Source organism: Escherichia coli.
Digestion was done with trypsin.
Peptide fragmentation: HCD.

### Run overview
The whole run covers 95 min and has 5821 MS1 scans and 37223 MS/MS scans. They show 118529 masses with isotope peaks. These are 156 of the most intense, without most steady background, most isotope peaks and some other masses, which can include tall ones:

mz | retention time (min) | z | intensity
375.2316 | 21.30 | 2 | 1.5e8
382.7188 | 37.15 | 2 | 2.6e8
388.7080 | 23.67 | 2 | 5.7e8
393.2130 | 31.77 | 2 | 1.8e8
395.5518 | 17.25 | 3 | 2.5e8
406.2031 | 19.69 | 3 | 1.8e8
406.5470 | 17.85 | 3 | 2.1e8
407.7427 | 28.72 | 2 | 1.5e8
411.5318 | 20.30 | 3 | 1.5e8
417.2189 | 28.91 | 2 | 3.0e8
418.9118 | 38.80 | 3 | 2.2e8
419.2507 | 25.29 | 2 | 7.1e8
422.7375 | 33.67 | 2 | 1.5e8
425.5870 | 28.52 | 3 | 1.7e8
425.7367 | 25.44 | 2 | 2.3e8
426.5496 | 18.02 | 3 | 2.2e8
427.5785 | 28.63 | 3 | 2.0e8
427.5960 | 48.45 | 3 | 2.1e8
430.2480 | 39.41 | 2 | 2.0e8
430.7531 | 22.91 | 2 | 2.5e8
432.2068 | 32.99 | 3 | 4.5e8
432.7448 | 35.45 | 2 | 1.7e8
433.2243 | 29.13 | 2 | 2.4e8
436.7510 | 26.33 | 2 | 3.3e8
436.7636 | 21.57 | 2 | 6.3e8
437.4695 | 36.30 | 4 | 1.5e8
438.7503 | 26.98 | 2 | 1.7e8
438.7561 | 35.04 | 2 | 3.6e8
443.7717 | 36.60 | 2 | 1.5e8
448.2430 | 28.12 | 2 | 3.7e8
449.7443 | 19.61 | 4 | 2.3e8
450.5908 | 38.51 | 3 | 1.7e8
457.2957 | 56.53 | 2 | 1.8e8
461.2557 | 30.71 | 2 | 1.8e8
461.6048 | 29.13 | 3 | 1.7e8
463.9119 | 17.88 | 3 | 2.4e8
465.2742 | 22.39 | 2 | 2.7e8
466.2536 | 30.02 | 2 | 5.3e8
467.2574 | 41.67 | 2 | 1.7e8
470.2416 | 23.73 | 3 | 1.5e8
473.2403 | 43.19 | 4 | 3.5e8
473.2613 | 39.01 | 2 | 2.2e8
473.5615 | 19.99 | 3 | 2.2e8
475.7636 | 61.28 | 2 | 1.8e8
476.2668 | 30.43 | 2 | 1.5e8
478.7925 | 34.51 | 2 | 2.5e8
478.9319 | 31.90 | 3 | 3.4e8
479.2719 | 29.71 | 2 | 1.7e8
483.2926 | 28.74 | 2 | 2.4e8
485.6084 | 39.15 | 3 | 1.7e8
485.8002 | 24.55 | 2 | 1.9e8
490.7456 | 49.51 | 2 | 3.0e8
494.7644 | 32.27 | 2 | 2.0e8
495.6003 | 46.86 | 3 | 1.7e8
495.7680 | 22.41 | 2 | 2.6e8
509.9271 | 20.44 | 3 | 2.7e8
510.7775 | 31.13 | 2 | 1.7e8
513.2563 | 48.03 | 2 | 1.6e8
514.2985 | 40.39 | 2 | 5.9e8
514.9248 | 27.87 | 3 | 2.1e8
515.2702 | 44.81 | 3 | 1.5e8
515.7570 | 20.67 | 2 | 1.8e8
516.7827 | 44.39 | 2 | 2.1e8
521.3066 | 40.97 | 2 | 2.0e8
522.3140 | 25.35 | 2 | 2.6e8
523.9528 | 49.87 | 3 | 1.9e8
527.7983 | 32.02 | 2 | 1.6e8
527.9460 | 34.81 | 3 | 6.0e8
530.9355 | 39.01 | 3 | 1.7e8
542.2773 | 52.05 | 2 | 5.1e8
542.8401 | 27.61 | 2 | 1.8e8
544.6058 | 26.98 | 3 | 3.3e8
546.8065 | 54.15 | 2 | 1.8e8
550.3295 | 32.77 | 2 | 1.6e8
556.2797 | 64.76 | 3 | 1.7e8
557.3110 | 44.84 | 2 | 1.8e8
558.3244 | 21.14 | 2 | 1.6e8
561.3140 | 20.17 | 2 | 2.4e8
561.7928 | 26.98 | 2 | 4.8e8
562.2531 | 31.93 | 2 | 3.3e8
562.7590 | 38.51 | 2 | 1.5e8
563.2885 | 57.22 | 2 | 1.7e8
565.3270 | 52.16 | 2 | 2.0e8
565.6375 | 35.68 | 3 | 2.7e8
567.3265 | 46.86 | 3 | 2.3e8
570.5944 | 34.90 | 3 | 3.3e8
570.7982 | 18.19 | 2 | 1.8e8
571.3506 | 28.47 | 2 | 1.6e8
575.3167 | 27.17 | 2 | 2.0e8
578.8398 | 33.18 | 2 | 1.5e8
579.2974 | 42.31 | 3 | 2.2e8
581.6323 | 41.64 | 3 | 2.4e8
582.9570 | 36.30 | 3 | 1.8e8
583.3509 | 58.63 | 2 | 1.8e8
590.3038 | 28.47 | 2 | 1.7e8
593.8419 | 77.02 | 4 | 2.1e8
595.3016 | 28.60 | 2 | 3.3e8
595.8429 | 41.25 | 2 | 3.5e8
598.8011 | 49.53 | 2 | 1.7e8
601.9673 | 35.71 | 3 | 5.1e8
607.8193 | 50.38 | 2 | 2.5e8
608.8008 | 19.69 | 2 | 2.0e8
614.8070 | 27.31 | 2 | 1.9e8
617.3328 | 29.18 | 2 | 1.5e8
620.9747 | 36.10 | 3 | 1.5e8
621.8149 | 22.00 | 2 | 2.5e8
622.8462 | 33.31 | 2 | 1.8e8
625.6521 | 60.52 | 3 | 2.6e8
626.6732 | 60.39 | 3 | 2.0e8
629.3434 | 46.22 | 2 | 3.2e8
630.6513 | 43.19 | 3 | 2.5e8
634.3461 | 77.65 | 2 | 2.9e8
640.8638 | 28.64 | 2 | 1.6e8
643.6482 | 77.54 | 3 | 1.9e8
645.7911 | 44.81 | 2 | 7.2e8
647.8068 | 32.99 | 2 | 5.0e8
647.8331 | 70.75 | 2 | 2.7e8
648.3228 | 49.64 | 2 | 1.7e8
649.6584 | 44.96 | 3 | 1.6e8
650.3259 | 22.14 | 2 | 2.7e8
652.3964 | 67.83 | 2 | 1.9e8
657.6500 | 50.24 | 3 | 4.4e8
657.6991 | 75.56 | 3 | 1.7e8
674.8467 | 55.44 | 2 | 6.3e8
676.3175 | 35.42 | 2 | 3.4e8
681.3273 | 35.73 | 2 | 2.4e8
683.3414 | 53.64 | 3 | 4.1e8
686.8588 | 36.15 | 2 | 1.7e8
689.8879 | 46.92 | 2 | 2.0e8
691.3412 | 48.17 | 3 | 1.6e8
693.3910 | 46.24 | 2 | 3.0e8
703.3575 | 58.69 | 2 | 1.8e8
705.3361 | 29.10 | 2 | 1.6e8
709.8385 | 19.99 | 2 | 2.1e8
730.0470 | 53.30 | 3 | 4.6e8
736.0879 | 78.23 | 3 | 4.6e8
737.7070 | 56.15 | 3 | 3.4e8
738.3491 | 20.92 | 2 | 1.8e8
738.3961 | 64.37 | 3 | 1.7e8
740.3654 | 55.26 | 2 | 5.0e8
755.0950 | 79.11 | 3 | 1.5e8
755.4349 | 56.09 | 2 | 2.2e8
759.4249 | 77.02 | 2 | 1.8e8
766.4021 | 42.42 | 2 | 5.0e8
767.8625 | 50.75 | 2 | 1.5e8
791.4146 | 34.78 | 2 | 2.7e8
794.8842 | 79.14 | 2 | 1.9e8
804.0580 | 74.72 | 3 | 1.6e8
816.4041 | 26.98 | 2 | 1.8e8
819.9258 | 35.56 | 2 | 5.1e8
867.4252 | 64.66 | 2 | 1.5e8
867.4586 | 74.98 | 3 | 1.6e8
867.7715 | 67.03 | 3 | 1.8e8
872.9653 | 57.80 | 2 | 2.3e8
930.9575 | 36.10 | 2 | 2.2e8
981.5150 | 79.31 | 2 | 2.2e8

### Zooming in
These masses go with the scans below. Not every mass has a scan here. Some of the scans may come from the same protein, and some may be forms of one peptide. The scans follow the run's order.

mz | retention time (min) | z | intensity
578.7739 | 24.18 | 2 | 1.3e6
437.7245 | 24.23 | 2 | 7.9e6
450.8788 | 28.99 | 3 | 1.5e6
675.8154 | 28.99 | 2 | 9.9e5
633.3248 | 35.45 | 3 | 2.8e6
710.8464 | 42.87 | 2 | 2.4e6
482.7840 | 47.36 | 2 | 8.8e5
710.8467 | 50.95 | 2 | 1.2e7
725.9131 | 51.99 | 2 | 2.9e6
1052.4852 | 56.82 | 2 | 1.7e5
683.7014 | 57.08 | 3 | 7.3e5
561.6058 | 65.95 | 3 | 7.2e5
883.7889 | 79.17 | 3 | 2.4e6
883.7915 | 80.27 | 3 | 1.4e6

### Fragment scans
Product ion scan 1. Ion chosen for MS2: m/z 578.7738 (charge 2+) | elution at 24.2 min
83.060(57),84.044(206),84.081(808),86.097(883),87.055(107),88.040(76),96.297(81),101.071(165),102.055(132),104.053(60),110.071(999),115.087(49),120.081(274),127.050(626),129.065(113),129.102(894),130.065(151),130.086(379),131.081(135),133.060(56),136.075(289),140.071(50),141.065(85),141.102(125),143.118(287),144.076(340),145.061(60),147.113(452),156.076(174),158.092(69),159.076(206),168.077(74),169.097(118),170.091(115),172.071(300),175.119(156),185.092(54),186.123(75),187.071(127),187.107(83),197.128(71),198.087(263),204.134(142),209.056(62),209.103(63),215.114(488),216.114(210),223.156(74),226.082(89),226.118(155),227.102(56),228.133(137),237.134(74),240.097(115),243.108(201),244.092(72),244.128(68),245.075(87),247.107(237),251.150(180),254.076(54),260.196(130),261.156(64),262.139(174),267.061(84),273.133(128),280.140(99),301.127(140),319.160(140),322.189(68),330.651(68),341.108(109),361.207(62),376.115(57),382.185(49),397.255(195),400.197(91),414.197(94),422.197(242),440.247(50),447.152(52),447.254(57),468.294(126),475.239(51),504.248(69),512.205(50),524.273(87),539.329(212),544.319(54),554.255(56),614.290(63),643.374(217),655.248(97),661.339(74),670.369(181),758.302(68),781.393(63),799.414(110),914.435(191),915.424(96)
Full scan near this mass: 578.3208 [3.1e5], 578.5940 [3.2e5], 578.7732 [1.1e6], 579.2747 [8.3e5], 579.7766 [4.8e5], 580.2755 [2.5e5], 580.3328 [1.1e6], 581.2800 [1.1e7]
What each peak is:
147.113 → y1 +K
260.196 → y2 +L
397.255 → y3 +H
468.294 → y4 +A
539.329 → y5 +A
670.369 → y6 +M
799.414 → y7 +E
914.435 → y8 +D
172.071 → b1 +(cam)-N
243.108 → b2 +A
129.102 → y1-H2O
130.086 → y1-NH3
226.082 → b2-NH3
341.108 → b3-NH3
144.076 → a1
215.114 → a2
280.140 → internal AAH
322.189 → internal AHL
376.115 → internal DEM
447.152 → internal ADEM
84.044 → imm E-H2O
84.081 → imm K-NH3
86.097 → imm L/I
87.055 → imm N
88.040 → imm D
102.055 → imm E
104.053 → imm M
110.071 → imm H
Rank 1: (cam)-NADEMAAHLK
Certainty: 85%
Other candidates: another sequence or form, 15%

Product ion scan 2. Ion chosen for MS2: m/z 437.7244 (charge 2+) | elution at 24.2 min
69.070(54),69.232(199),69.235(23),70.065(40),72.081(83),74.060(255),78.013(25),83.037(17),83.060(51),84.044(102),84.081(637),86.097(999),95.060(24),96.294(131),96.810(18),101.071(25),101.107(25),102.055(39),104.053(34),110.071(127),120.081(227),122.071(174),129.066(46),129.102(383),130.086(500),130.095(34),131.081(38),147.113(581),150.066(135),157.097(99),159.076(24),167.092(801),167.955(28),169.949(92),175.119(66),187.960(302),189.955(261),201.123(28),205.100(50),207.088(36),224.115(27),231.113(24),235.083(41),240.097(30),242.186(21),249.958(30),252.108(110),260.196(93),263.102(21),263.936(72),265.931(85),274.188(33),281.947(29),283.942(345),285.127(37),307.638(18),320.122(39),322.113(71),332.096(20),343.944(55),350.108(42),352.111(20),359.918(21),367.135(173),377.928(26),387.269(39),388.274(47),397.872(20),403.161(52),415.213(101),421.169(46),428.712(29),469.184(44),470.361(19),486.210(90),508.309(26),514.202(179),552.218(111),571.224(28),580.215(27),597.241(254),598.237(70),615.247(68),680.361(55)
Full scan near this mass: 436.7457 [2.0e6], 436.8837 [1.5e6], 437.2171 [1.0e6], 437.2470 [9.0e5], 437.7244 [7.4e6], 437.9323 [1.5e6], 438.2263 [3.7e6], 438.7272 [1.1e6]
What each peak is:
147.113 → y1 +K
260.196 → y2 +I
508.309 → y4 +FT
680.361 → y6 +GD
252.108 → b2 +(cam)-HG
367.135 → b3 +D
514.202 → b4 +F
615.247 → b5 +T
129.102 → y1-H2O
130.086 → y1-NH3
242.186 → y2-H2O
597.241 → b5-H2O
167.092 → a1
224.115 → a2
486.210 → a4
428.712 → p-H2O++
263.102 → internal DF
320.122 → internal GDF
421.169 → internal GDFT
74.060 → imm T
84.081 → imm K-NH3
86.097 → imm L/I
101.107 → imm K
110.071 → imm H
120.081 → imm F
Rank 1: (cam)-HGDFTIK
Certainty: 80%
Other candidates: H(cam)GDFTIK, 10%
These differ only in where the modification sits.

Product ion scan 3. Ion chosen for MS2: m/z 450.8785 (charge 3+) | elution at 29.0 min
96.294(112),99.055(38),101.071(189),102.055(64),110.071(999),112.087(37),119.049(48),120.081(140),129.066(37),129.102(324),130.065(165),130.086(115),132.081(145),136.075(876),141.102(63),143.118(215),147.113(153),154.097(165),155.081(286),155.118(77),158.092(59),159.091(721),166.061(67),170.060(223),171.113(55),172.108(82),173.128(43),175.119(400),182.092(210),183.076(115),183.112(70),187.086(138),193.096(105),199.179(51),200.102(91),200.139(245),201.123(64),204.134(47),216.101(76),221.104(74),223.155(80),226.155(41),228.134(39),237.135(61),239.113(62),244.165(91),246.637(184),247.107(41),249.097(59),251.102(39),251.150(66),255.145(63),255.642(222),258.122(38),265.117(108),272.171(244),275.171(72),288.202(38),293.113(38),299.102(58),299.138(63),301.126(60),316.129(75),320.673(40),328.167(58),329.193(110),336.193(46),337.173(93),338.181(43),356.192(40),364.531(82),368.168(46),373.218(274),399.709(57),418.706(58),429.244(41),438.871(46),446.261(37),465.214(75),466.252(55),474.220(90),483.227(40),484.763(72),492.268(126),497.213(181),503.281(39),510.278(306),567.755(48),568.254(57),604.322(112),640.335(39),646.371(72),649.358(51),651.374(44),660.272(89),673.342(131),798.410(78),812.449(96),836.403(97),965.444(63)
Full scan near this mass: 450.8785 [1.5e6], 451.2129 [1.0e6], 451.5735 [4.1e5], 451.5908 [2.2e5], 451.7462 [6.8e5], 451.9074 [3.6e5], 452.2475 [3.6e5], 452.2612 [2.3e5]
What each peak is:
175.119 → y1 +R
272.171 → y2 +P
373.218 → y3 +T
510.278 → y4 +H
255.642 → y4++
673.342 → y5 +Y
337.173 → y5++
836.403 → y6 +Y
418.706 → y6++
965.444 → y7 +E
483.227 → y7++
200.102 → b2 +QA
158.092 → y1-NH3
255.145 → y2-NH3
356.192 → y3-NH3
492.268 → y4-H2O
246.637 → y4-H2O++
328.167 → y5-H2O++
474.220 → y7-H2O++
567.755 → y8-NH3++
182.092 → b2-H2O
183.076 → b2-NH3
368.168 → b3-H2O
497.213 → b4-H2O
660.272 → b5-H2O
101.071 → a1
172.108 → a2
221.104 → internal HT-H2O
239.113 → internal HT
258.122 → internal AW
265.117 → internal EY-CO
293.113 → internal EY
301.126 → internal YH
316.129 → internal WE
102.055 → imm E
110.071 → imm H
112.087 → imm R-NH3
136.075 → imm Y
159.091 → imm W
568.254 → y8-NH3++ 13C
Rank 1: QAWEYYHTPR
Certainty: 99%
Other candidates: n/a

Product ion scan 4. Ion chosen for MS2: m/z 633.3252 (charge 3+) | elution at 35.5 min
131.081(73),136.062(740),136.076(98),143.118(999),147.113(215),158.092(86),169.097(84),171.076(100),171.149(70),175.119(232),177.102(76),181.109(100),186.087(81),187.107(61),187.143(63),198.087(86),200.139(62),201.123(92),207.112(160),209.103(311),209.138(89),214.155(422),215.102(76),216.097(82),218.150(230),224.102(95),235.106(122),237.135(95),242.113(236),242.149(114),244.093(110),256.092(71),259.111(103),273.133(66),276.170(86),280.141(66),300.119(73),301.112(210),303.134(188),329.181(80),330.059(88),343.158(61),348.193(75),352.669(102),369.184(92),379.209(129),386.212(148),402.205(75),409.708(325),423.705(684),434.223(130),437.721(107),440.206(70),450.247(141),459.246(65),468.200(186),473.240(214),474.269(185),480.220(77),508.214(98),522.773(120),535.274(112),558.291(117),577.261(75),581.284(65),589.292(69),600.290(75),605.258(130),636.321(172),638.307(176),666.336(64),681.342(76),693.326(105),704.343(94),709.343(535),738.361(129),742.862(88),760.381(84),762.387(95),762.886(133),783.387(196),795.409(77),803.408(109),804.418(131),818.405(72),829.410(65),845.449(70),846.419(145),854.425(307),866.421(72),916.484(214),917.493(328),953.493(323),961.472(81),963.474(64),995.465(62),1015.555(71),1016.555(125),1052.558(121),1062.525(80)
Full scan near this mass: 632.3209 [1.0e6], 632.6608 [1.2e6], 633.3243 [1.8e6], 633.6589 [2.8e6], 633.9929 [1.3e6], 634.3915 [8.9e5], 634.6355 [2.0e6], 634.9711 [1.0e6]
What each peak is:
147.113 → y1 +K
218.150 → y2 +A
434.223 → y4 +SE
535.274 → y5 +T
636.321 → y6 +T
783.387 → y7 +F
854.425 → y8 +A
953.493 → y9 +V
1052.558 → y10 +V
760.381 → y15++
242.149 → b2 +(cam)-LA
379.209 → b3 +H
450.247 → b4 +A
581.284 → b5 +M
638.307 → b6 +G
709.343 → b7 +A
423.705 → b8++ +H
473.240 → b9++ +V
522.773 → b10++ +V
558.291 → b11++ +A
200.139 → y2-H2O
201.123 → y2-NH3
329.181 → y3-H2O
209.103 → y4-NH3++
143.118 → a1
214.155 → a2
209.138 → internal HV-CO
237.135 → internal HV
280.141 → internal AHA
Rank 1: (cam)-LAHAMGAHVVAFTTSEAK
Certainty: 65%
Other candidates: LAH(cam)AMGAHVVAFTTSEAK, 5%; another sequence or form, 30%
These differ only in where the modification sits.

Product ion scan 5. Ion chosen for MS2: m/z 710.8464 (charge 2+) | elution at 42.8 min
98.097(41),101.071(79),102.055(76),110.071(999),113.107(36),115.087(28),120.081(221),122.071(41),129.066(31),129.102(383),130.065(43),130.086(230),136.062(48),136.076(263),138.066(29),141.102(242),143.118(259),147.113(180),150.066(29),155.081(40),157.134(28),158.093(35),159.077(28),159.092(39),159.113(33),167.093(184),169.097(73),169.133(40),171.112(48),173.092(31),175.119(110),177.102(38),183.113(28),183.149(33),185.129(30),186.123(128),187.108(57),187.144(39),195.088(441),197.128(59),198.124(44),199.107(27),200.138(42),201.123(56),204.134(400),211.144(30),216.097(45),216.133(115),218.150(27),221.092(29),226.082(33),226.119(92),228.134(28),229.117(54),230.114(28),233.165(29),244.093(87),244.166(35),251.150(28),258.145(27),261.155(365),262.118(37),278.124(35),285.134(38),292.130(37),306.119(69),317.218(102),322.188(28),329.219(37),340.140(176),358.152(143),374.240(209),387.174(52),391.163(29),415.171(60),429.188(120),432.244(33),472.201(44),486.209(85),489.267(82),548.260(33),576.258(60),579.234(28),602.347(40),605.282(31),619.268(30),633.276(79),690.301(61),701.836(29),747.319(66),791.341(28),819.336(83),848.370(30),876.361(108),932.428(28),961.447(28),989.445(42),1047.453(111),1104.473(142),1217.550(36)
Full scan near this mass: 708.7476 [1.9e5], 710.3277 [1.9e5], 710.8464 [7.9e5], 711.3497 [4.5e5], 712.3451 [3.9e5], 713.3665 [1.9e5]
What each peak is:
147.113 → y1 +K
204.134 → y2 +G
317.218 → y3 +L
489.267 → y4 +D(cam)
602.347 → y5 +L
195.088 → b2 +HG
358.152 → b3 +Y
429.188 → b4 +A
576.258 → b5 +F
690.301 → b6 +N
819.336 → b7 +E
932.428 → b8 +L
1104.473 → b9 +D(cam)
1217.550 → b10 +L
129.102 → y1-H2O
130.086 → y1-NH3
186.123 → y2-H2O
187.108 → y2-NH3
340.140 → b3-H2O
167.093 → a2
548.260 → a5
701.836 → p-H2O++
143.118 → internal LG-CO
171.112 → internal LG
216.097 → internal NE-CO
221.092 → internal GY
226.082 → internal NE-H2O
244.093 → internal NE
262.118 → internal FN
292.130 → internal GYA
391.163 → internal FNE
102.055 → imm E
110.071 → imm H
120.081 → imm F
136.076 → imm Y
Rank 1: HGYAFNELD(cam)LGK
Certainty: 65%
Other candidates: HGYAFNE(cam)LDLGK, 5%; another sequence or form, 30%
These differ only in where the modification sits.

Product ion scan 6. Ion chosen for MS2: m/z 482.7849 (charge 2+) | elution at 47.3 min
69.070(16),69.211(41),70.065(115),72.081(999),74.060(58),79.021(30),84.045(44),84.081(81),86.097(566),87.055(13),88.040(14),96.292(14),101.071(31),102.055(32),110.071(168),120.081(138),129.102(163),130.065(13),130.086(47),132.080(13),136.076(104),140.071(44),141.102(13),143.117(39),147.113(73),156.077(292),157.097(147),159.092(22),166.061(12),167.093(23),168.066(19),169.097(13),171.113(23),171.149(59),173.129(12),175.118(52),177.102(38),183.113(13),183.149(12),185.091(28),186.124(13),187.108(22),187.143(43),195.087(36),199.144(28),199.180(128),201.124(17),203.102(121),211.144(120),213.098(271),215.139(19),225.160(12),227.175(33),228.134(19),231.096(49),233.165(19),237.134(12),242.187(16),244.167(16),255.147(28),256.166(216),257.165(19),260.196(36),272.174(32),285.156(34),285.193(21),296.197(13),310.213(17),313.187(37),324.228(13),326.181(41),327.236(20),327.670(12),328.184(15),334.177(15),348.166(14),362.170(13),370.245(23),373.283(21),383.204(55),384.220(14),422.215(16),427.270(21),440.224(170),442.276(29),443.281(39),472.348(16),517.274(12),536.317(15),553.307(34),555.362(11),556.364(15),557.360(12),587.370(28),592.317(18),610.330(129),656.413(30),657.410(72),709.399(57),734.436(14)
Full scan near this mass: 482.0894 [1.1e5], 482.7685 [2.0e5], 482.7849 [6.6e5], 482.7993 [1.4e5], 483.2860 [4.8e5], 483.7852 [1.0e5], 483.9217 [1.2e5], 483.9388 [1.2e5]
What each peak is:
156.077 → y1 +H
213.098 → y2 +G
326.181 → y3 +L
383.204 → y4 +G
440.224 → y5 +G
553.307 → y6 +I
610.330 → y7 +G
709.399 → y8 +V
157.097 → b2 +VG
256.166 → b3 +V
195.087 → y2-H2O
129.102 → a2
143.117 → internal GI-CO
171.113 → internal GI
171.149 → internal VV-CO
199.144 → internal VV
228.134 → internal GIG
285.156 → internal GIGG
313.187 → internal GVVG
72.081 → imm V
86.097 → imm L/I
110.071 → imm H
Rank 1: VGVVGIGGLGH
Certainty: 90%
Other candidates: n/a

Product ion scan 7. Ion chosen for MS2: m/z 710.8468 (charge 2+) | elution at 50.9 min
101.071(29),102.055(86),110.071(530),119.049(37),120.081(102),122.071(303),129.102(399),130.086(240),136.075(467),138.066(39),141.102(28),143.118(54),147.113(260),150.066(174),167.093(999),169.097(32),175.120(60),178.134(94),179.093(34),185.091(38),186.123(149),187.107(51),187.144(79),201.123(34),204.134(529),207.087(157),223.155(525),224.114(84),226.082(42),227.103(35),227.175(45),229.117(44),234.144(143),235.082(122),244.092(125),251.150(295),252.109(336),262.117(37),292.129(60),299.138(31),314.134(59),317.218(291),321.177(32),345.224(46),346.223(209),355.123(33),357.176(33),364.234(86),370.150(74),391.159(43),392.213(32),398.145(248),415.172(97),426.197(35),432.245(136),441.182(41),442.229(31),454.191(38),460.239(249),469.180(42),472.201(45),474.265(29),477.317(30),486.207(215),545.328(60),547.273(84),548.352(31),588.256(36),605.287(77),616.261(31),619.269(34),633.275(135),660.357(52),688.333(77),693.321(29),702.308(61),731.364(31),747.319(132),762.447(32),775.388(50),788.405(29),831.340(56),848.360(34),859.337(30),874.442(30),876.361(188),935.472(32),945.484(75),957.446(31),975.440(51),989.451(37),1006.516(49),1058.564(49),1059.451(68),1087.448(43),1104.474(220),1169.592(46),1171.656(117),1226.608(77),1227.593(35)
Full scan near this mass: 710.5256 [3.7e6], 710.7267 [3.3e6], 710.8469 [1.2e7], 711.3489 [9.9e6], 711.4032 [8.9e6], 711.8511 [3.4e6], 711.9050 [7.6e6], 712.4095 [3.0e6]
What each peak is:
147.113 → y1 +K
204.134 → y2 +G
317.218 → y3 +L
432.245 → y4 +D
545.328 → y5 +L
1006.516 → y9
1169.592 → y10 +Y
1226.608 → y11 +G
252.109 → b2 +(cam)-HG
415.172 → b3 +Y
486.207 → b4 +A
633.275 → b5 +F
747.319 → b6 +N
876.361 → b7 +E
989.451 → b8 +L
1104.474 → b9 +D
129.102 → y1-H2O
130.086 → y1-NH3
186.123 → y2-H2O
187.107 → y2-NH3
605.287 → y11-NH3++
859.337 → b7-NH3
1087.448 → b9-NH3
167.093 → a1
224.114 → a2
201.123 → internal LD-CO
226.082 → internal NE-H2O
229.117 → internal LD
244.092 → internal NE
262.117 → internal FN
292.129 → internal GYA
357.176 → internal NEL
391.159 → internal FNE
472.201 → internal NELD
102.055 → imm E
110.071 → imm H
120.081 → imm F
136.075 → imm Y
Rank 1: (cam)-HGYAFNELDLGK
Certainty: 60%
Other candidates: H(cam)GYAFNELDLGK, 30%
These differ only in where the modification sits.

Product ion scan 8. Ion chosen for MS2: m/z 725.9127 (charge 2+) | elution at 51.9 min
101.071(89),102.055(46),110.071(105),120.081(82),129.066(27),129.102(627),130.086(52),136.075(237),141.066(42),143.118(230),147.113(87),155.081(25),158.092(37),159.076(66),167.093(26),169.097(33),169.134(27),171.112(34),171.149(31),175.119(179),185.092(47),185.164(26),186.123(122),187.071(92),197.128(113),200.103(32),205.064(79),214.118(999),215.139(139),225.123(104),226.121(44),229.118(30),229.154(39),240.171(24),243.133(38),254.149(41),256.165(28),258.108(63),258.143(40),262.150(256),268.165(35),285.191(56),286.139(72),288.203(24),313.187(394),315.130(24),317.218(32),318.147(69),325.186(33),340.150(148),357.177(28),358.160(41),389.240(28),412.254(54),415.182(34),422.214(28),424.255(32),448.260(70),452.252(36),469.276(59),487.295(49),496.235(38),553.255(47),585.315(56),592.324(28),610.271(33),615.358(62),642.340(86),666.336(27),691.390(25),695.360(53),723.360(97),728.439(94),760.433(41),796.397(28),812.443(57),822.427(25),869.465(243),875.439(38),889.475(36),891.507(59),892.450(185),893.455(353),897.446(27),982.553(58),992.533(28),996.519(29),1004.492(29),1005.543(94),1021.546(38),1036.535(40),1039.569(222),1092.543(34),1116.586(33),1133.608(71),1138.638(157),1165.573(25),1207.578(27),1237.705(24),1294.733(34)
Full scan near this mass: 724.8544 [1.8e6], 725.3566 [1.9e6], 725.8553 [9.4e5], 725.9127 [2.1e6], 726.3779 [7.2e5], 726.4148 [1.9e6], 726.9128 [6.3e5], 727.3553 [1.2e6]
Relative to scan 6, the neutral mass is about 486.26 Da heavier. Shifted by that mass: scan 6's y1 to 642.340 (y6 here), y3 to 812.443 (y8 here), y4 to 869.465 (y9 here), y6 to 1039.569 (y11 here).
What each peak is:
147.113 → y1 +K
317.218 → y3 +GI
448.260 → y4 +M
585.315 → y5 +H
642.340 → y6 +G
812.443 → y8 +GL
869.465 → y9 +G
982.553 → y10 +I
1039.569 → y11 +G
1138.638 → y12 +V
1237.705 → y13 +V
1294.733 → y14 +G
214.118 → b2 +(cam)-VG
313.187 → b3 +V
412.254 → b4 +V
469.276 → b5 +G
130.086 → y1-NH3
129.102 → a1
186.123 → a2
285.191 → a3
143.118 → internal GI-CO
171.112 → internal GI
256.165 → internal GVV
110.071 → imm H
Rank 1: (cam)-VGVVGIGGLGHMGIK
Certainty: 90%
Other candidates: n/a

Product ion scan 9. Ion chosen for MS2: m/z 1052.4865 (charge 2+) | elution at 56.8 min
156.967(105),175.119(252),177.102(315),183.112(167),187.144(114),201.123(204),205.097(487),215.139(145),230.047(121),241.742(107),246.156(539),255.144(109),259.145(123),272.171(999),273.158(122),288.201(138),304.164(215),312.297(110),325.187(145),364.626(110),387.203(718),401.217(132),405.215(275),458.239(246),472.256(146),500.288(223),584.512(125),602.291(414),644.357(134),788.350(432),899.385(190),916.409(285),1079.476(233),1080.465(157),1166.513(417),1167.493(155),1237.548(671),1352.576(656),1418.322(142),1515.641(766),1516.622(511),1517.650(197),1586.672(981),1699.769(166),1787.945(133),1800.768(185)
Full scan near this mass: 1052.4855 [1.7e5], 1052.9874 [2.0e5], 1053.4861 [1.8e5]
What each peak is:
175.119 → y1 +R
272.171 → y2 +P
401.217 → y3 +E
458.239 → y4 +G
602.291 → y6 +SG
788.350 → y8 +GE
916.409 → y9 +Q
1079.476 → y10 +Y
1166.513 → y11 +S
1237.548 → y12 +A
1352.576 → y13 +D
1515.641 → y14 +Y
1586.672 → y15 +A
1699.769 → y16 +I
205.097 → b2 +GF
304.164 → b3 +V
405.215 → b4 +T
255.144 → y2-NH3
899.385 → y9-NH3
387.203 → b4-H2O
500.288 → b5-H2O
177.102 → a2
183.112 → internal VT-H2O
187.144 → internal TI-CO
201.123 → internal VT
215.139 → internal TI
Rank 1: GFVTIAYDASYQGESGGEPR
Certainty: 99%
Other candidates: n/a

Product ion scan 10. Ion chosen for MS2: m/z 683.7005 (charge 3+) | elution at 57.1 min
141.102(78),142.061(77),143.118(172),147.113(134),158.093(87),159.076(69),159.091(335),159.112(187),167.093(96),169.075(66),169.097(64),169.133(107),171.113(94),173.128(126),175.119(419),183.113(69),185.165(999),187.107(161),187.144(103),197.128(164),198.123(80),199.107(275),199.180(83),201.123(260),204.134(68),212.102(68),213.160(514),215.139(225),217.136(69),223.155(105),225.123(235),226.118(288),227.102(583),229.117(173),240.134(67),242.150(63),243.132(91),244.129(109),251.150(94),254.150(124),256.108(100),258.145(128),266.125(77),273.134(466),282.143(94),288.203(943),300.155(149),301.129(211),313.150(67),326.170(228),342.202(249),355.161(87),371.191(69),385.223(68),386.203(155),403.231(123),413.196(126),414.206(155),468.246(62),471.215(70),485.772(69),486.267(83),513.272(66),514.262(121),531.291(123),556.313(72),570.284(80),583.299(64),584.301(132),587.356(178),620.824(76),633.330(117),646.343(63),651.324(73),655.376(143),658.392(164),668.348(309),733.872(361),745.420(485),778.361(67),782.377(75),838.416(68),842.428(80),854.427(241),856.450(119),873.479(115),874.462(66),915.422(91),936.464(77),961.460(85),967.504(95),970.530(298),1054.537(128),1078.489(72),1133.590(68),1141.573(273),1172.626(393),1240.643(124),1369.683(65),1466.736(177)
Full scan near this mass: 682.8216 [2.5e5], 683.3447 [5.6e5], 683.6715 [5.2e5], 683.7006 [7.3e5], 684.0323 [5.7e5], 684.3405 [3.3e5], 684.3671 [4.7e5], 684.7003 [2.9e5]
What each peak is:
147.113 → y1 +K
403.231 → y3 +QQ
531.291 → y4 +Q
668.348 → y5 +H
854.427 → y6 +W
967.504 → y7 +L
1054.537 → y8 +S
1141.573 → y9 +S
1240.643 → y10 +V
620.824 → y10++
1369.683 → y11 +E
1466.736 → y12 +P
733.872 → y12++
213.160 → b2 +IV
342.202 → b3 +E
258.145 → y2-NH3
386.203 → y3-NH3
514.262 → y4-NH3
651.324 → y5-NH3
185.165 → a2
226.118 → internal GAP
242.150 → internal LGA
282.143 → internal ELG-H2O
300.155 → internal ELG
326.170 → internal PEV
355.161 → internal GAPE
371.191 → internal ELGA
159.091 → imm W
Rank 1: IVELGAPEVSSLWHQQQK
Certainty: 50%
Other candidates: IVELGAPEVSSIWHQQQK, 50%
The sequence fits with Ile and with Leu.

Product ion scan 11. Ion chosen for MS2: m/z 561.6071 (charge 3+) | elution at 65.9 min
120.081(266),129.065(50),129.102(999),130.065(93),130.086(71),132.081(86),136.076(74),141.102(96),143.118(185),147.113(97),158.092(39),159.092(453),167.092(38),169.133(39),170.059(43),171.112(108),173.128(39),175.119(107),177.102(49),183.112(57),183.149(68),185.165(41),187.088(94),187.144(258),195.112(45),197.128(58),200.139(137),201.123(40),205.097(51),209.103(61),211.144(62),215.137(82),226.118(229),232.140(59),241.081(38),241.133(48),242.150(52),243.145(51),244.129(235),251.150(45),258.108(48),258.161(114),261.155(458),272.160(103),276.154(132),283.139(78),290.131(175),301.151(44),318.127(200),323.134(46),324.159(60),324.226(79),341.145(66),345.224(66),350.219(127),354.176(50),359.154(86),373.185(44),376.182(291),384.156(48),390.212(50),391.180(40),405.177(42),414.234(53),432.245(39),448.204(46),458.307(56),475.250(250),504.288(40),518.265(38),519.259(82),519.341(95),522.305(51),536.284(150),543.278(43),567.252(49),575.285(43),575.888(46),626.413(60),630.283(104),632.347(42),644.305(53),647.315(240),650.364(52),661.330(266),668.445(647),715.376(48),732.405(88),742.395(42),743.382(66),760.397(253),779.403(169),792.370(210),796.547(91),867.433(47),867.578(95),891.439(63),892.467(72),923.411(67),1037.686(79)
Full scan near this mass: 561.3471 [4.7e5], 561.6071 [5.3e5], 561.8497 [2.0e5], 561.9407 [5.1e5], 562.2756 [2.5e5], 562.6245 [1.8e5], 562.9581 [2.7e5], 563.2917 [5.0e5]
What each peak is: nothing assigned
Rank 1: unknown

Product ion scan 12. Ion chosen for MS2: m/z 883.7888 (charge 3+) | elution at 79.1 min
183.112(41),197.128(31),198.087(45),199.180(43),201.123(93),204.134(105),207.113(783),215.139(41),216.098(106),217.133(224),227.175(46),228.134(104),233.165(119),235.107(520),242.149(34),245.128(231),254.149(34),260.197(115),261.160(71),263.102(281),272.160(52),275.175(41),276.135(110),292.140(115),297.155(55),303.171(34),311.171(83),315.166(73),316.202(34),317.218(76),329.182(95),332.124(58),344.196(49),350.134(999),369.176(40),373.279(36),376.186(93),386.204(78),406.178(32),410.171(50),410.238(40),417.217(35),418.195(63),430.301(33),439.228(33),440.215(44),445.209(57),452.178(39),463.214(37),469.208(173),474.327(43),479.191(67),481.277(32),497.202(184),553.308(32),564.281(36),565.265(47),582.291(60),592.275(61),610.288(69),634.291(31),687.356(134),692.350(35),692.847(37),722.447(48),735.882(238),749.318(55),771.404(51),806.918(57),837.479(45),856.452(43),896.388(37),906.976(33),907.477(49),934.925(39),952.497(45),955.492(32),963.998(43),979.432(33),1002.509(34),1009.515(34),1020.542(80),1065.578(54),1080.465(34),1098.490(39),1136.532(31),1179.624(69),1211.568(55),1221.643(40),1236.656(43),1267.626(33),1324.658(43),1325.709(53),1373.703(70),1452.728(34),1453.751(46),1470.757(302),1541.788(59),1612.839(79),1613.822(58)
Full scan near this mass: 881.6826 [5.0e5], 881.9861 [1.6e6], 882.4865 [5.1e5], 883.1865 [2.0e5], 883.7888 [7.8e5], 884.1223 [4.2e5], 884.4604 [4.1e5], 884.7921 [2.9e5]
What each peak is:
260.197 → y2 +LK
373.279 → y3 +L
474.327 → y4 +T
722.447 → y6 +FT
837.479 → y7 +D
952.497 → y8 +D
1065.578 → y9 +L
1373.703 → y11 +H(cam)N
687.356 → y11++
1541.788 → y13 +AP
771.404 → y13++
1612.839 → y14 +A
806.918 → y14++
856.452 → y15++ +V
906.976 → y16++ +T
963.998 → y17++ +N
1020.542 → y18++ +L
235.107 → b2 +SF
350.134 → b3 +D
497.202 → b4 +F
610.288 → b5 +I
410.238 → y7-H2O++
955.492 → y17-NH3++
332.124 → b3-H2O
479.191 → b4-H2O
592.275 → b5-H2O
1452.728 → b13-H2O
207.113 → a2
469.208 → a4
582.291 → a5
183.112 → internal TV-H2O
197.128 → internal TL-H2O
198.087 → internal NT-H2O
199.180 → internal IL-CO
201.123 → internal TV
215.139 → internal TL
216.098 → internal NT
227.175 → internal IL
228.134 → internal LN
233.165 → internal FI-CO
242.149 → internal VAA
254.149 → internal TVA-H2O
261.160 → internal FI
263.102 → internal FD
272.160 → internal TVA
292.140 → internal PH(cam)
297.155 → internal NTV-H2O
311.171 → internal LNT-H2O
315.166 → internal NTV
329.182 → internal LNT
376.186 → internal DFI
386.204 → internal NTVA
410.171 → internal FDF
634.291 → internal PH(cam)NLD
749.318 → internal PH(cam)NLDD
907.477 → y16++ 13C
Rank 1: SFDFILNTVAAPH(cam)NLDDFTTLLK
Certainty: 75%
Other candidates: another sequence or form, 25%

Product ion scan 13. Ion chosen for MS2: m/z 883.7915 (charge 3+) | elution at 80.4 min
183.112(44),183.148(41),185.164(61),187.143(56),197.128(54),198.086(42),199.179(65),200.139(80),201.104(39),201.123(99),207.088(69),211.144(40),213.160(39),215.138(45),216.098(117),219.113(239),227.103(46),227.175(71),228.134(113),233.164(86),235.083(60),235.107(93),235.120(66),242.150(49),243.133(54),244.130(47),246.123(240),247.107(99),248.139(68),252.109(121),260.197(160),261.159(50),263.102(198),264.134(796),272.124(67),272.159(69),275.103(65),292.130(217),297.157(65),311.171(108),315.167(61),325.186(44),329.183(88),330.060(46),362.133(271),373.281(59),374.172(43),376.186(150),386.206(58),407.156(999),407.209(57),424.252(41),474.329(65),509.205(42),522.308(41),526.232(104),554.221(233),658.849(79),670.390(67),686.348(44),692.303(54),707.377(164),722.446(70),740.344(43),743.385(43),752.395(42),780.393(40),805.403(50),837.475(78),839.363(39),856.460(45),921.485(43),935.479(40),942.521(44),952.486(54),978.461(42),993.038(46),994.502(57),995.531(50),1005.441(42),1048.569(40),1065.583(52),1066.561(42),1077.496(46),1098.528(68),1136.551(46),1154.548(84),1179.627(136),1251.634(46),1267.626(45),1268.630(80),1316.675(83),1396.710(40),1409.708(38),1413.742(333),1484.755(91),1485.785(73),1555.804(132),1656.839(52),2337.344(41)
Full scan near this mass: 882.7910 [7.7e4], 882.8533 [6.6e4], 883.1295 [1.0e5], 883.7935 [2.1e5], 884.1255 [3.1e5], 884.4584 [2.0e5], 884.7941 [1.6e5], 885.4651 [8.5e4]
What each peak is:
260.197 → y2 +LK
373.281 → y3 +L
187.143 → y3++
474.329 → y4 +T
722.446 → y6 +FT
837.475 → y7 +D
952.486 → y8 +D
1065.583 → y9 +L
1179.627 → y10 +N
1316.675 → y11 +H
658.849 → y11++
1413.742 → y12 +P
707.377 → y12++
1484.755 → y13 +A
1555.804 → y14 +A
935.479 → y17++ +NTV
1048.569 → y19++ +IL
292.130 → b2 +(cam)-SF
407.156 → b3 +D
554.221 → b4 +F
780.393 → b6 +IL
1396.710 → y12-NH3
978.461 → b8-NH3
264.134 → a2
526.232 → a4
752.395 → a6
183.112 → internal TV-H2O
197.128 → internal TL-H2O
198.086 → internal NT-H2O
199.179 → internal IL-CO
200.139 → internal LN-CO
201.123 → internal TV
215.138 → internal TL
216.098 → internal NT
227.175 → internal IL
228.134 → internal LN
233.164 → internal FI-CO
235.107 → internal FD-CO
235.120 → internal PH
242.150 → internal VAA
252.109 → internal HN
261.159 → internal FI
263.102 → internal FD
272.159 → internal TVA
297.157 → internal NTV-H2O
311.171 → internal LNT-H2O
315.167 → internal NTV
329.183 → internal LNT
376.186 → internal DFI
386.206 → internal NTVA
692.303 → internal PHNLDD
Rank 1: (cam)-SFDFILNTVAAPHNLDDFTTLLK
Certainty: 70%
Other candidates: another sequence or form, 30%

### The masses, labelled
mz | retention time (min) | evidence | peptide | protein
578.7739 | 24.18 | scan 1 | (cam)-NADEMAAHLK | yahK
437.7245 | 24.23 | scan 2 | (cam)-HGDFTIK (site uncertain) | maoP
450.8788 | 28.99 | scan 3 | QAWEYYHTPR | ycjY
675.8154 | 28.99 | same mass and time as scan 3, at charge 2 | QAWEYYHTPR | ycjY
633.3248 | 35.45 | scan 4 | (cam)-LAHAMGAHVVAFTTSEAK (uncertain) | yahK, if the peptide is right
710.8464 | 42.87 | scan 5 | HGYAFNELD(cam)LGK (uncertain) | maoP, if the peptide is right
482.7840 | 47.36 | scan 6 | VGVVGIGGLGH | yahK
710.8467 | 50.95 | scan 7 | (cam)-HGYAFNELDLGK (site uncertain) | maoP
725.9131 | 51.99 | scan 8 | (cam)-VGVVGIGGLGHMGIK | yahK
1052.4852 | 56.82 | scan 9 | GFVTIAYDASYQGESGGEPR | ycjY
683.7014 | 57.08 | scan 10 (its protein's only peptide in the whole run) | IVELGAPEVSSLWHQQQK (I or L uncertain) | yadI (rests on one peptide)
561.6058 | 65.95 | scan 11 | unknown | -
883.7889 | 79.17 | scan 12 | SFDFILNTVAAPH(cam)NLDDFTTLLK (uncertain) | yahK, if the peptide is right
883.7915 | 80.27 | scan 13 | (cam)-SFDFILNTVAAPHNLDDFTTLLK (uncertain) | yahK, if the peptide is right

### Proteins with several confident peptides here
- Scans 1, 6 and 8: 3 peptides of Aldehyde reductase YahK (yahK, P75691). These scans cover residues 178-192 and 227-236 of its 349 residues. Scans 4, 12 and 13 may belong here too.
- Scans 2 and 7: 2 peptides of Macrodomain Ori protein (maoP, P0ADN4). These scans cover residues 24-30 and 38-49 of its 112 residues. Scan 5 may belong here too.
- Scans 3 and 9: 2 peptides of Uncharacterized protein YcjY (ycjY, P76049). These scans cover residues 62-81 and 201-210 of its 306 residues.